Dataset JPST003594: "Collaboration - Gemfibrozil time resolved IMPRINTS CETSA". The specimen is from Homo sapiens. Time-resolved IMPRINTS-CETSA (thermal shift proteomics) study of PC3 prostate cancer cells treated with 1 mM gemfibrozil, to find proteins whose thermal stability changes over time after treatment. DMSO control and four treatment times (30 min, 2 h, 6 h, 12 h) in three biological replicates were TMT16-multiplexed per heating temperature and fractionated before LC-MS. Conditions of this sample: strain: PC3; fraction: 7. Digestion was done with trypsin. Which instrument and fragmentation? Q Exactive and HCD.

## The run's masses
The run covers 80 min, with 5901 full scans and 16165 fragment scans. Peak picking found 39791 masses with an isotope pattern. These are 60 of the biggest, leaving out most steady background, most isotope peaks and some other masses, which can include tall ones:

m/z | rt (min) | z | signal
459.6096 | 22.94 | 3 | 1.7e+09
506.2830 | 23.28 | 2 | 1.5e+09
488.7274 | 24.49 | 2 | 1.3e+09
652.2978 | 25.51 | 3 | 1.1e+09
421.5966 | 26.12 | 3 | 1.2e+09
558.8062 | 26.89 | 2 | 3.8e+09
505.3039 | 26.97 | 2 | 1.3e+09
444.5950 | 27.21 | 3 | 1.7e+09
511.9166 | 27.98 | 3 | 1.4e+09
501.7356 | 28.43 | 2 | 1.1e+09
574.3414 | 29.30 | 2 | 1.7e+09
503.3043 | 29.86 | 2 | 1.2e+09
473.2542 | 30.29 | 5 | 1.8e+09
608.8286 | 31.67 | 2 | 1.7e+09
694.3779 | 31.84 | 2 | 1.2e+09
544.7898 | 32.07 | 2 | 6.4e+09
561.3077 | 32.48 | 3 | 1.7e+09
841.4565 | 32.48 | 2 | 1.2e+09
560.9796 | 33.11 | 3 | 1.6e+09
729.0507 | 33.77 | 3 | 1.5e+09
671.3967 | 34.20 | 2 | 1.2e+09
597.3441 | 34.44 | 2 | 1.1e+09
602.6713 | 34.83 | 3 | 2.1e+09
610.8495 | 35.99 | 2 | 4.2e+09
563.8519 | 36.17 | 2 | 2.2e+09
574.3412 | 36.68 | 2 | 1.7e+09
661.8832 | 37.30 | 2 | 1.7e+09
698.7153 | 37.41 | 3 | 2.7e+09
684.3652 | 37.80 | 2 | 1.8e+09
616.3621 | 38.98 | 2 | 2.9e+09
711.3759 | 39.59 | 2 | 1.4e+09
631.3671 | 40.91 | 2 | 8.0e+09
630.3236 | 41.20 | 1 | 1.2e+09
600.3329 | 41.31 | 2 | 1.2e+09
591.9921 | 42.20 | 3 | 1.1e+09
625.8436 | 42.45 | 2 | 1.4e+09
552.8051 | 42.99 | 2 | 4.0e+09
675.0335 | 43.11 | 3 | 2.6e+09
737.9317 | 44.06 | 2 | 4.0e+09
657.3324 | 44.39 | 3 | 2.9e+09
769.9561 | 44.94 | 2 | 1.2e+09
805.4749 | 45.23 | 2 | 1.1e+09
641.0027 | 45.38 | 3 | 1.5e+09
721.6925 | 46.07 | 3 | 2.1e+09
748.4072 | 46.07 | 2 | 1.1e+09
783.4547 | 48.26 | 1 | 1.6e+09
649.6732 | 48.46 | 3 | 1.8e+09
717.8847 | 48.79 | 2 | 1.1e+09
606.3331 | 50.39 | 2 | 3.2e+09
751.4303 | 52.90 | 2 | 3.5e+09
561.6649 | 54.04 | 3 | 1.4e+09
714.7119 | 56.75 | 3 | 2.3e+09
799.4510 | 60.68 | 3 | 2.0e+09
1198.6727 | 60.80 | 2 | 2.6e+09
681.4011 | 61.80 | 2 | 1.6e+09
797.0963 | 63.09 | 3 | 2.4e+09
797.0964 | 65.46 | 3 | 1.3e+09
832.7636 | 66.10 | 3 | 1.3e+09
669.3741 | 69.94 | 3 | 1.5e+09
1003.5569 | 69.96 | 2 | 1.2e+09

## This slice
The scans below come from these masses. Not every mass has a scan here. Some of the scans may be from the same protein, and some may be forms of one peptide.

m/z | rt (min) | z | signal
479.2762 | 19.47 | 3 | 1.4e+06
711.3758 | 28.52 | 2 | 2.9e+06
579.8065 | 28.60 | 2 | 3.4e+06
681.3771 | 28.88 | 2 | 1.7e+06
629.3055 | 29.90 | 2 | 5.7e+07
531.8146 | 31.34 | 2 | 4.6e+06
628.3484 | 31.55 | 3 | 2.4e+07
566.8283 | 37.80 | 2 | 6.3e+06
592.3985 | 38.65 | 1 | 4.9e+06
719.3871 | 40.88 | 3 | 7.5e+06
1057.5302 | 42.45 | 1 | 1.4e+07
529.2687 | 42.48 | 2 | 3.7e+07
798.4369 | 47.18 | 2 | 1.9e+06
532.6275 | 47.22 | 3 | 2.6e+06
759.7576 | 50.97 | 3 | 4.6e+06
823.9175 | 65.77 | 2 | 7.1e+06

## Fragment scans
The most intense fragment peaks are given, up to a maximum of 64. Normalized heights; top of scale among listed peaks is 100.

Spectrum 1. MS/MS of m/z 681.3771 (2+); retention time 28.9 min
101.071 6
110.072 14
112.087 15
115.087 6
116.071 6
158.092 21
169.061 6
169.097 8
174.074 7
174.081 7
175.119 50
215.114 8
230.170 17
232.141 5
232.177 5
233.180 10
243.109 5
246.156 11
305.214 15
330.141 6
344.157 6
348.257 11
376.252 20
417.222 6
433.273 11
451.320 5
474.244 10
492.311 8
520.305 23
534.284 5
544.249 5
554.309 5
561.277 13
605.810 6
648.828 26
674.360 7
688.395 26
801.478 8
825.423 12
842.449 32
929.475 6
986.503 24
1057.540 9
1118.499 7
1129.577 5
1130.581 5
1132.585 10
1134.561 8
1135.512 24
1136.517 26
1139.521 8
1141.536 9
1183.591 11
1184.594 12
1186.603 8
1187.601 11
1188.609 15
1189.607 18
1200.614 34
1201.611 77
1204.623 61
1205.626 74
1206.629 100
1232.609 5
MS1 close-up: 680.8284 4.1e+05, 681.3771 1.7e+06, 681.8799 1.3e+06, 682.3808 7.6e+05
Match: (tmtpro)-AGSPALSGGQGR - 99%
Protein: Ras-related protein Rab-12 (RAB12, Q6IQ22)
Annotation: 101.071 -> imm(Q) | 112.087 -> imm(R-NH3) | 158.092 -> y1-NH3 | 175.119 -> y1 | 215.114 -> y2-NH3 | 232.141 -> y2 | 243.109 -> int(GGQ) | 305.214 -> tag ion | 330.141 -> int(SGGQ) | 348.257 -> a1 | 376.252 -> b1 | 417.222 -> y4 | 433.273 -> b2 | 474.244 -> y5 | 492.311 -> a3 | 520.305 -> b3 | 544.249 -> y6-NH3 | 561.277 -> y6 | 674.360 -> y7 | 688.395 -> b5 | 801.478 -> b6 | 825.423 -> y9-NH3 | 842.449 -> y9 | 929.475 -> y10 | 986.503 -> y11

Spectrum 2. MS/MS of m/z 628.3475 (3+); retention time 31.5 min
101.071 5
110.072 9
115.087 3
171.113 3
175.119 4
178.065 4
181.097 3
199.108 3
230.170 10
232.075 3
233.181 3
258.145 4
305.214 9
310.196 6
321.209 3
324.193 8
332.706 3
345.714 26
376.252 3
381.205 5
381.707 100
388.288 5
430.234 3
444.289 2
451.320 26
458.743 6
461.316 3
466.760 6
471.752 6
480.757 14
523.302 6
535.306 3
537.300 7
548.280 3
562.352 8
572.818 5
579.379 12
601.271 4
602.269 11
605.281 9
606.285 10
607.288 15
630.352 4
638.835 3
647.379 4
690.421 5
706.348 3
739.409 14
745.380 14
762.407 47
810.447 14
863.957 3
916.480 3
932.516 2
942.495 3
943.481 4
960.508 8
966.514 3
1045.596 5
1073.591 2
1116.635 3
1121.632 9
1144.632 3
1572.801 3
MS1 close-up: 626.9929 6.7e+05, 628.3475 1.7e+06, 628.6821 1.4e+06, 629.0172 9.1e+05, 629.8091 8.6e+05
Match: (tmtpro)-RGEDPTIAC(cam)QK(tmtpro) - 99%
Protein: N(4)-(beta-N-acetylglucosaminyl)-L-asparaginase (AGA, P20933)
Annotation: 101.071 -> imm(Q) | 171.113 -> int(PT-CO) | 181.097 -> int(PT-H2O) | 199.108 -> int(PT) | 232.075 -> int(AC(cam)) | 305.214 -> tag ion | 324.193 -> b3(2+) | 381.707 -> b4(2+) | 430.234 -> b5(2+) | 451.320 -> y1 | 461.316 -> b1 | 471.752 -> b6-H2O(2+) | 480.757 -> b6(2+) | 537.300 -> b7(2+) | 562.352 -> y2-NH3 | 572.818 -> b8(2+) | 579.379 -> y2 | 630.352 -> b3-NH3 | 647.379 -> b3 | 739.409 -> y3 | 745.380 -> b4-NH3 | 762.407 -> b4 | 810.447 -> y4 | 932.516 -> a6 | 942.495 -> b6-H2O | 943.481 -> b6-NH3 | 960.508 -> b6 | 1045.596 -> a7 | 1073.591 -> b7 | 1116.635 -> a8 | 1121.632 -> y7 | 1144.632 -> b8

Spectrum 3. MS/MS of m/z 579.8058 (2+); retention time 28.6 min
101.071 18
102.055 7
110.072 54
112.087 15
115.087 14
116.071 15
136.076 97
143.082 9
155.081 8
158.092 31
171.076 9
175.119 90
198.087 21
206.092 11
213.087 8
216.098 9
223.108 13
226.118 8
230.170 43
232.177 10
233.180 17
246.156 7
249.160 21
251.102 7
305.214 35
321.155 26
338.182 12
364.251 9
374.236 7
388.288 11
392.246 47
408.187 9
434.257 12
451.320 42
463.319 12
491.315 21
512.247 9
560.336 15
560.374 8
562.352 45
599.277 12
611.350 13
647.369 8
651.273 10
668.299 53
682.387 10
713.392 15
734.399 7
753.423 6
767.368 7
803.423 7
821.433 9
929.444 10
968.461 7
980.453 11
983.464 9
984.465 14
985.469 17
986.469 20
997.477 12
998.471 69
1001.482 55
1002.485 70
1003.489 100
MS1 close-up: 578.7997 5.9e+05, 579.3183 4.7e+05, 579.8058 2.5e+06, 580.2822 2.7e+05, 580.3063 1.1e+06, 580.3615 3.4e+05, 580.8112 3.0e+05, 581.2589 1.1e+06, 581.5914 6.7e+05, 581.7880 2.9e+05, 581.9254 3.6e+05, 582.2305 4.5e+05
Match: (tmtpro)-SVS(-h2o)SSSYR - 90%
Protein: Vimentin (VIM, P08670)
Annotation: 112.087 -> imm(R-NH3) | 136.076 -> imm(Y) | 158.092 -> y1-NH3 | 175.119 -> y1 | 305.214 -> tag ion | 321.155 -> y2-NH3 | 338.182 -> y2 | 364.251 -> a1 | 392.246 -> b1 | 408.187 -> y3-NH3 | 463.319 -> a2 | 491.315 -> b2 | 512.247 -> y4 | 560.336 -> b3 | 599.277 -> y5 | 647.369 -> b4 | 651.273 -> y6-NH3 | 668.299 -> y6 | 734.399 -> b5 | 767.368 -> y7 | 803.423 -> b6-H2O | 821.433 -> b6

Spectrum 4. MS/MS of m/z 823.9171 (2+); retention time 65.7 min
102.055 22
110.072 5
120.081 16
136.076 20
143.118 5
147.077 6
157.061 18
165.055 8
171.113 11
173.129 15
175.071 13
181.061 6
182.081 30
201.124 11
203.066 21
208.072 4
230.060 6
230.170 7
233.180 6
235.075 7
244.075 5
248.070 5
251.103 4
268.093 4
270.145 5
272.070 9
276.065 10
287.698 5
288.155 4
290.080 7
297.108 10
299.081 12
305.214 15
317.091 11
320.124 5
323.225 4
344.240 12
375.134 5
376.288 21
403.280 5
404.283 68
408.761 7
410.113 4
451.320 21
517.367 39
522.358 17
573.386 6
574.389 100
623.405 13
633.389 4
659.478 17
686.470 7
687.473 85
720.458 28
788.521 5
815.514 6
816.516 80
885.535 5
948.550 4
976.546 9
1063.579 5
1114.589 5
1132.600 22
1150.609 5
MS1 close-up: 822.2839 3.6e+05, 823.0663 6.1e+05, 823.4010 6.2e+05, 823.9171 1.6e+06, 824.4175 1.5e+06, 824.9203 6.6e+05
Match: (tmtpro)-VIGIEC(cam)SSISDY - 99%
Protein: Protein arginine N-methyltransferase 1 (PRMT1, Q99873)
Annotation: 102.055 -> imm(E) | 136.076 -> imm(Y) | 143.118 -> int(IG-CO) | 147.077 -> int(SS-CO) | 157.061 -> int(SS-H2O) | 171.113 -> int(IG) | 173.129 -> int(SI-CO) | 175.071 -> int(SS) | 182.081 -> y1 | 201.124 -> int(SI) | 203.066 -> int(SD) | 230.060 -> int(C(cam)S-H2O) | 248.070 -> int(C(cam)S) | 270.145 -> int(SSI-H2O) | 272.070 -> int(EC(cam)-H2O) | 288.155 -> int(SSI) | 290.080 -> int(EC(cam)) | 297.108 -> y2 | 305.214 -> tag ion | 376.288 -> a1 | 404.283 -> b1 | 517.367 -> b2 | 574.389 -> b3 | 659.478 -> a4 | 687.473 -> b4 | 788.521 -> a5 | 816.516 -> b5 | 948.550 -> a6 | 976.546 -> b6 | 1063.579 -> b7 | 1132.600 -> b8-H2O | 1150.609 -> b8

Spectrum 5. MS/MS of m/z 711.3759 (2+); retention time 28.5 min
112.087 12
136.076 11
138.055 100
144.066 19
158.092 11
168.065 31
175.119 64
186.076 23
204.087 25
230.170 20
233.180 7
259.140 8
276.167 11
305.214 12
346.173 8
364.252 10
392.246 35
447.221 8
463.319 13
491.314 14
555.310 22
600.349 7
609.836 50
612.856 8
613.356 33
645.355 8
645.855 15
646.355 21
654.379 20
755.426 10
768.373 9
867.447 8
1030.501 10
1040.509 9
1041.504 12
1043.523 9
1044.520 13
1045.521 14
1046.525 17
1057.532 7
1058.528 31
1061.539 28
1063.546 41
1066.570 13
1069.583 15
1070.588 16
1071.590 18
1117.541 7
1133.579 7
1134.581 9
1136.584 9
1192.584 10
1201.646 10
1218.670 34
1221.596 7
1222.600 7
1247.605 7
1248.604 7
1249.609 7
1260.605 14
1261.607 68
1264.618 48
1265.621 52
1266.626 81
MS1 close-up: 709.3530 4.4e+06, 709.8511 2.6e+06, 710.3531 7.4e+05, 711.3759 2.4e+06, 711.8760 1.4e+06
Match: (tmtpro)-SYVTTSTR with O-linked sugar of composition HexNAc1 (+203.079 Da); the site is not settled - 90%
Protein: Vimentin (VIM, P08670)
Annotation: 112.087 -> imm(R-NH3) | 136.076 -> imm(Y) | 138.055 -> HexNAc fragment | 144.066 -> HexNAc fragment | 158.092 -> y1-NH3 | 168.065 -> HexNAc-2H2O | 175.119 -> y1 | 186.076 -> HexNAc-H2O | 204.087 -> HexNAc | 259.140 -> y2-NH3 | 276.167 -> y2 | 305.214 -> tag ion | 346.173 -> y3-NH3 | 364.252 -> a1 | 392.246 -> b1 | 447.221 -> y4-NH3 | 555.310 -> b2 | 609.836 -> Y0(2+) | 646.355 -> y6-H2O | 654.379 -> b3 | 755.426 -> b4 | 1218.670 -> Y0

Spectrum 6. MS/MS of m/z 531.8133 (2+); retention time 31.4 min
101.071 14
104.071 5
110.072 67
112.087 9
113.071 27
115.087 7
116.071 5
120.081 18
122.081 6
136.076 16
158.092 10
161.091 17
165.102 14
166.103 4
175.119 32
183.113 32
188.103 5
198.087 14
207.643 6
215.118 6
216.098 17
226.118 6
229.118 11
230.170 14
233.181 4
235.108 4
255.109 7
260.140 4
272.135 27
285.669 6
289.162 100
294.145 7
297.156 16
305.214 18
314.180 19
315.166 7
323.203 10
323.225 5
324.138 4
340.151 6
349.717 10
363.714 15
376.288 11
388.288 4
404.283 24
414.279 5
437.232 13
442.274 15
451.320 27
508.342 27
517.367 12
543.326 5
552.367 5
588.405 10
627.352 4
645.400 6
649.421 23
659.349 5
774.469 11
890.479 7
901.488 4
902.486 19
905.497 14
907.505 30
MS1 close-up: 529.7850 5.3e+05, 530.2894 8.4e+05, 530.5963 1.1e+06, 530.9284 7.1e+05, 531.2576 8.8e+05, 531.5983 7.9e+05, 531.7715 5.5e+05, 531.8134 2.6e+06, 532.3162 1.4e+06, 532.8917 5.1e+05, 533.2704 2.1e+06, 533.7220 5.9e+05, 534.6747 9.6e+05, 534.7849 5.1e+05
Match: (tmtpro)-VIAAN(deam)NR - 99%
Protein: Inositol monophosphatase 1 (IMPA1, P29218)
Annotation: 112.087 -> imm(R-NH3) | 158.092 -> y1-NH3 | 175.119 -> y1 | 272.135 -> y2-NH3 | 289.162 -> y2 | 305.214 -> tag ion | 376.288 -> a1 | 404.283 -> b1 | 517.367 -> b2 | 588.405 -> b3 | 659.349 -> y6 | 774.469 -> b5

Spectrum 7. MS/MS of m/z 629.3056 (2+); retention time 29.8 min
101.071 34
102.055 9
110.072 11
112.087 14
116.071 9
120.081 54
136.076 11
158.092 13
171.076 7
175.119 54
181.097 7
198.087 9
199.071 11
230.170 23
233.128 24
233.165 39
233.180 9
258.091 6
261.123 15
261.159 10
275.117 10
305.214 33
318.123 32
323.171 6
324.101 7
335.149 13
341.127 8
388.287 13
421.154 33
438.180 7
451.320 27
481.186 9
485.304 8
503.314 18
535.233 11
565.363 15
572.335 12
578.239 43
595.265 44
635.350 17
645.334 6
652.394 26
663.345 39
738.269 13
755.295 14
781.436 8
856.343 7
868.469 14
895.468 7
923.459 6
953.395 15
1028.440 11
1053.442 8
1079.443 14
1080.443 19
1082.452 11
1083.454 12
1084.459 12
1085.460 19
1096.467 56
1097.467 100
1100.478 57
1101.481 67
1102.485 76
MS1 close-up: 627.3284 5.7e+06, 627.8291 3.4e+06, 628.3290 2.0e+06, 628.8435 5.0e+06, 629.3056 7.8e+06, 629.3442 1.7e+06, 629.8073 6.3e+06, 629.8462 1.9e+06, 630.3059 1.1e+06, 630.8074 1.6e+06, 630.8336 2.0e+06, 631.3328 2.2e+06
Match: (tmtpro)-PTC(cam)PYC(cam)R - 98%
Protein: Glutaredoxin-1 (GLRX, P35754)
Annotation: 112.087 -> imm(R-NH3) | 136.076 -> imm(Y) | 158.092 -> y1-NH3 | 175.119 -> y1 | 305.214 -> tag ion | 318.123 -> y2-NH3 | 335.149 -> y2 | 421.154 -> int(C(cam)PY) | 481.186 -> y3-NH3 | 485.304 -> b2-H2O | 503.314 -> b2 | 578.239 -> y4-NH3 | 595.265 -> y4 | 635.350 -> a3 | 645.334 -> b3-H2O | 663.345 -> b3 | 738.269 -> y5-NH3 | 755.295 -> y5 | 856.343 -> y6 | 895.468 -> a5 | 923.459 -> b5

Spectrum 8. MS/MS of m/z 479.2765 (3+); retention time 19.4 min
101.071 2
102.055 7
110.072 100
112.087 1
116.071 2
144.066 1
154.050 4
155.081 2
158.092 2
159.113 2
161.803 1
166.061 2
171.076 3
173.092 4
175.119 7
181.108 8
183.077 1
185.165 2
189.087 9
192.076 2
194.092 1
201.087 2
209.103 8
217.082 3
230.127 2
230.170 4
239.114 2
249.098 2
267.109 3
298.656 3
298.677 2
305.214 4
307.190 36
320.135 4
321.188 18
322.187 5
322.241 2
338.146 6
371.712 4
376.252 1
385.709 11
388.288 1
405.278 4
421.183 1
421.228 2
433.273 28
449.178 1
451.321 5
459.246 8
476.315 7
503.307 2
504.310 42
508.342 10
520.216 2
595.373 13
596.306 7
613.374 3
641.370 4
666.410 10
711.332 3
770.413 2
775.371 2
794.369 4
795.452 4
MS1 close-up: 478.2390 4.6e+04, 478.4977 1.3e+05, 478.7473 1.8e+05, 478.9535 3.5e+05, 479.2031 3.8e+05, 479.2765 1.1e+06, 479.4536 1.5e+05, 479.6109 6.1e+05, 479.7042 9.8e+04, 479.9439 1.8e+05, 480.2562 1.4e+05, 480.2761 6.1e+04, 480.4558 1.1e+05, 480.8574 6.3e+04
Match: (tmtpro)-QAHEASGK(tmtpro) - 99%
Protein: Argininosuccinate lyase (ASL, P04424)
Annotation: 101.071 -> imm(Q) | 102.055 -> imm(E) | 110.072 -> imm(H) | 173.092 -> int(EA-CO) | 181.108 -> int(AH-CO) | 183.077 -> int(EA-H2O) | 201.087 -> int(EA) | 209.103 -> int(AH) | 239.114 -> int(HE-CO) | 249.098 -> int(HE-H2O) | 267.109 -> int(HE) | 305.214 -> tag ion | 320.135 -> int(AHE-H2O) | 321.188 -> b3(2+) | 338.146 -> int(AHE) | 385.709 -> b4(2+) | 405.278 -> a1 | 421.228 -> b5(2+) | 433.273 -> b1 | 451.321 -> y1 | 476.315 -> a2 | 504.310 -> b2 | 508.342 -> y2 | 595.373 -> y3 | 613.374 -> a3 | 641.370 -> b3 | 666.410 -> y4 | 770.413 -> b4 | 795.452 -> y5

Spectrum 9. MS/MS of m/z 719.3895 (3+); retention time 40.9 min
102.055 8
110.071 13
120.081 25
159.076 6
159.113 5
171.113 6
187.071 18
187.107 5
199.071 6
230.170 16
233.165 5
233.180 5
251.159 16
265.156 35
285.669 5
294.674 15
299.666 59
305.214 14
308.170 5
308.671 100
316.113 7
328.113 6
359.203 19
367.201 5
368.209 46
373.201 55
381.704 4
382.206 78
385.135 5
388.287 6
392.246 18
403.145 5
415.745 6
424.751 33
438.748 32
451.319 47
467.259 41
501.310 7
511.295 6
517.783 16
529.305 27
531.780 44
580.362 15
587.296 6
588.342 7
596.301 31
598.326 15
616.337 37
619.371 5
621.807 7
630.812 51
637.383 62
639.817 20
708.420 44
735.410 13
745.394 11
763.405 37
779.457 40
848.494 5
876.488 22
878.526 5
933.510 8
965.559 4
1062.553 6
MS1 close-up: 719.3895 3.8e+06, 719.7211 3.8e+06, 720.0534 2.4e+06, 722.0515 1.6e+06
Match: (tmtpro)-SHSFIGEESVAAGEK(tmtpro) - 99%
Protein: Inositol monophosphatase 1 (IMPA1, P29218)
Annotation: 102.055 -> imm(E) | 110.071 -> imm(H) | 120.081 -> imm(F) | 159.076 -> int(GE-CO) | 159.113 -> int(SV-CO) | 171.113 -> int(IG) | 187.071 -> int(GE) | 187.107 -> int(SV) | 265.156 -> b2(2+) | 299.666 -> b3-H2O(2+) | 305.214 -> tag ion | 308.671 -> b3(2+) | 316.113 -> int(GEE) | 373.201 -> b4-H2O(2+) | 382.206 -> b4(2+) | 392.246 -> b1 | 403.145 -> int(GEES) | 438.748 -> b5(2+) | 451.319 -> y1 | 467.259 -> b6(2+) | 501.310 -> a2 | 511.295 -> b2-H2O | 529.305 -> b2 | 531.780 -> b7(2+) | 580.362 -> y2 | 587.296 -> b8-H2O(2+) | 588.342 -> a3 | 596.301 -> b8(2+) | 598.326 -> b3-H2O | 616.337 -> b3 | 619.371 -> y3-H2O | 630.812 -> b9-H2O(2+) | 637.383 -> y3 | 639.817 -> b9(2+) | 708.420 -> y4 | 735.410 -> a4 | 745.394 -> b4-H2O | 763.405 -> b4 | 779.457 -> y5 | 848.494 -> a5 | 876.488 -> b5 | 878.526 -> y6 | 933.510 -> b6 | 965.559 -> y7 | 1062.553 -> b7

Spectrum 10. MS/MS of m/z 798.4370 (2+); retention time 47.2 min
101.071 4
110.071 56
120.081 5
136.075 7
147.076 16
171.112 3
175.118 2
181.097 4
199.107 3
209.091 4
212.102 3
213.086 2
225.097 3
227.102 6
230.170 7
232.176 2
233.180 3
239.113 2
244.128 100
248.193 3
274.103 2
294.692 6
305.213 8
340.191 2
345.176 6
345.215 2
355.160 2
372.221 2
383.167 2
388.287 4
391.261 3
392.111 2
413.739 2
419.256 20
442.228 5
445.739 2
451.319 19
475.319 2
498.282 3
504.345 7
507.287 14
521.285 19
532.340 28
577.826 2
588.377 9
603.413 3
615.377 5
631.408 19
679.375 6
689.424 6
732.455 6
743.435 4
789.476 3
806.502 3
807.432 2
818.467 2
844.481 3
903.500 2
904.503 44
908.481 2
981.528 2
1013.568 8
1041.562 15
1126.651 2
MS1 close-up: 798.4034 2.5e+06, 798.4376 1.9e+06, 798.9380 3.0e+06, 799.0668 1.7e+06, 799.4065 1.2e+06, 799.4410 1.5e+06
Match: (tmtpro)-NLVTGDHIPTPQ - 99%
Protein: Alpha-endosulfine (ENSA, O43768)
Annotation: 101.071 -> imm(Q) | 110.071 -> imm(H) | 147.076 -> y1 | 171.112 -> int(PT-CO) | 181.097 -> int(PT-H2O) | 199.107 -> int(PT) | 227.102 -> y2-NH3 | 244.128 -> y2 | 274.103 -> int(TGD) | 305.213 -> tag ion | 345.176 -> y3 | 391.261 -> a1 | 419.256 -> b1 | 442.228 -> y4 | 504.345 -> a2 | 521.285 -> b7(2+) | 532.340 -> b2 | 577.826 -> b8(2+) | 603.413 -> a3 | 631.408 -> b3 | 732.455 -> b4 | 789.476 -> b5 | 904.503 -> b6 | 1013.568 -> a7 | 1041.562 -> b7

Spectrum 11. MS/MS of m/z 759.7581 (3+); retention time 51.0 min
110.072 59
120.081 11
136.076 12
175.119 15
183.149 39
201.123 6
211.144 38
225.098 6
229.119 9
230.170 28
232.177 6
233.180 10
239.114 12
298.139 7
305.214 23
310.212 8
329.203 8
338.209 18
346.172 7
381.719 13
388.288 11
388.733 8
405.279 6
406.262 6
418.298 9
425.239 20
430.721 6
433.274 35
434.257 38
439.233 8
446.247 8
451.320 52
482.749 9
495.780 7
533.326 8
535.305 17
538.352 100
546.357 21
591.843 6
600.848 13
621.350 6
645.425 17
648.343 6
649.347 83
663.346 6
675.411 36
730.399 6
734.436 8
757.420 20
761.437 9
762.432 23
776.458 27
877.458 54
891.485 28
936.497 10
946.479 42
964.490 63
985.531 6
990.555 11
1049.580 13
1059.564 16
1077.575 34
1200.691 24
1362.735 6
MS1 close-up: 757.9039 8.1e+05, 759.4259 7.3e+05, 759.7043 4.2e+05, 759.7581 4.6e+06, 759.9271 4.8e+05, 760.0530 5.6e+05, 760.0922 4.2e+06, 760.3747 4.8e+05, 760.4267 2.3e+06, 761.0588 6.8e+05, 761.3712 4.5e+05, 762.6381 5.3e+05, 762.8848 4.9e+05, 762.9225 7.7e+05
Match: (tmtpro)-ETNLDSLPLVDTHSK(tmtpro) - 99%
Protein: Vimentin (VIM, P08670)
Annotation: 110.072 -> imm(H) | 183.149 -> int(LP-CO) | 201.123 -> int(SL) | 211.144 -> int(LP) | 225.098 -> int(HS) | 229.119 -> int(LD) | 239.114 -> int(TH) | 305.214 -> tag ion | 310.212 -> int(PLV) | 329.203 -> y3-H2O(2+) | 338.209 -> y3(2+) | 388.733 -> y4(2+) | 406.262 -> a1 | 425.239 -> int(PLVD) | 434.257 -> b1 | 446.247 -> y5(2+) | 451.320 -> y1 | 495.780 -> y6(2+) | 535.305 -> b2 | 538.352 -> y2 | 591.843 -> y8-H2O(2+) | 600.848 -> y8(2+) | 621.350 -> a3 | 649.347 -> b3 | 663.346 -> int(PLVDTH) | 675.411 -> y3 | 734.436 -> a4 | 762.432 -> b4 | 776.458 -> y4 | 877.458 -> b5 | 891.485 -> y5 | 936.497 -> a6 | 946.479 -> b6-H2O | 964.490 -> b6 | 990.555 -> y6 | 1049.580 -> a7 | 1059.564 -> b7-H2O | 1077.575 -> b7 | 1200.691 -> y8

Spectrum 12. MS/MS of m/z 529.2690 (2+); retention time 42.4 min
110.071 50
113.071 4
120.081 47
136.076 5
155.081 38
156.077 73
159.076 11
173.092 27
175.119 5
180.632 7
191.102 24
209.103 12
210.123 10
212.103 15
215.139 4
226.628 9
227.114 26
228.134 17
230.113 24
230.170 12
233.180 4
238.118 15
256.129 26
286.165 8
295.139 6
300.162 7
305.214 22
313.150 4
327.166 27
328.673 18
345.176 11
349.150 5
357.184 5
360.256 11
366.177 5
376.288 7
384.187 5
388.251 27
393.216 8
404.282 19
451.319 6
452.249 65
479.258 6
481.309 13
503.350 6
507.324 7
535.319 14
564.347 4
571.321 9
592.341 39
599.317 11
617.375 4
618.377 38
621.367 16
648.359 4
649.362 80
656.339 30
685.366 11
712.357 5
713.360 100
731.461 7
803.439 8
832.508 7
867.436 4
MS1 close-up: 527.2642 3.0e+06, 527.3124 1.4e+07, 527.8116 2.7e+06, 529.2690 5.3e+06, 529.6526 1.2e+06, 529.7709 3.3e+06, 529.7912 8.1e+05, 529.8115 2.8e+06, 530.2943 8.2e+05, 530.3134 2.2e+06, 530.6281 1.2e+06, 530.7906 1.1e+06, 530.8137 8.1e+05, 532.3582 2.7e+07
Match: (tmtpro)-M(ox)FGGPGTA - 98%
Protein: Vimentin (VIM, P08670)
Annotation: 120.081 -> imm(F) | 173.092 -> y2-H2O | 191.102 -> y2 | 212.103 -> int(GGP) | 230.113 -> y3-H2O | 238.118 -> int(PGT-H2O) | 256.129 -> int(PGT) | 305.214 -> tag ion | 313.150 -> int(GPGT) | 327.166 -> y4-H2O | 345.176 -> y4 | 384.187 -> y5-H2O | 452.249 -> b1 | 535.319 -> b2-CH4SO | 571.321 -> a2 | 592.341 -> b3-CH4SO | 599.317 -> b2 | 649.362 -> b4-CH4SO | 656.339 -> b3 | 685.366 -> a4 | 713.360 -> b4 | 803.439 -> b6-CH4SO | 867.436 -> b6

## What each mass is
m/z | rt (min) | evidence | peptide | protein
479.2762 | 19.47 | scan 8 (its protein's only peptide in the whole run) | (tmtpro)-QAHEASGK(tmtpro) | ASL (rests on one peptide)
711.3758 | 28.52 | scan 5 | (tmtpro)-SYVTTSTR plus O-linked sugar of composition HexNAc1 (+203.079 Da), site not determined | VIM
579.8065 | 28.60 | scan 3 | (tmtpro)-SVS(-h2o)SSSYR | VIM
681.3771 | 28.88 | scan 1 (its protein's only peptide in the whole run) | (tmtpro)-AGSPALSGGQGR | RAB12 (rests on one peptide)
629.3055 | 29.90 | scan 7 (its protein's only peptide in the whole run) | (tmtpro)-PTC(cam)PYC(cam)R | GLRX (rests on one peptide)
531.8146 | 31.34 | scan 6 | (tmtpro)-VIAAN(deam)NR | IMPA1
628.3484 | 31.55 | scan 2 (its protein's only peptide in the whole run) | (tmtpro)-RGEDPTIAC(cam)QK(tmtpro) | AGA (rests on one peptide)
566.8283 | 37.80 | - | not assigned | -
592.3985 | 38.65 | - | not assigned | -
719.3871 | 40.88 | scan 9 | (tmtpro)-SHSFIGEESVAAGEK(tmtpro) | IMPA1
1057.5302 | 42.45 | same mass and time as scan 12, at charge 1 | (tmtpro)-M(ox)FGGPGTA | VIM
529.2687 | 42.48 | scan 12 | (tmtpro)-M(ox)FGGPGTA | VIM
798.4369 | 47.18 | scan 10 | (tmtpro)-NLVTGDHIPTPQ | ENSA
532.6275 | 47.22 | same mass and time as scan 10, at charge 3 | (tmtpro)-NLVTGDHIPTPQ | ENSA
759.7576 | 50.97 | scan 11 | (tmtpro)-ETNLDSLPLVDTHSK(tmtpro) | VIM
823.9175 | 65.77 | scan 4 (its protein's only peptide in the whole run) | (tmtpro)-VIGIEC(cam)SSISDY | PRMT1 (rests on one peptide)

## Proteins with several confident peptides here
- Scans 3, 5, 11 and 12: 4 peptides of Vimentin (VIM, P08670). These scans cover residues 5-12, 14-21, 29-36 and 425-439 of its 466 residues.
- Scans 6 and 9: 2 peptides of Inositol monophosphatase 1 (IMPA1, P29218). These scans cover residues 64-78 and 250-256 of its 277 residues.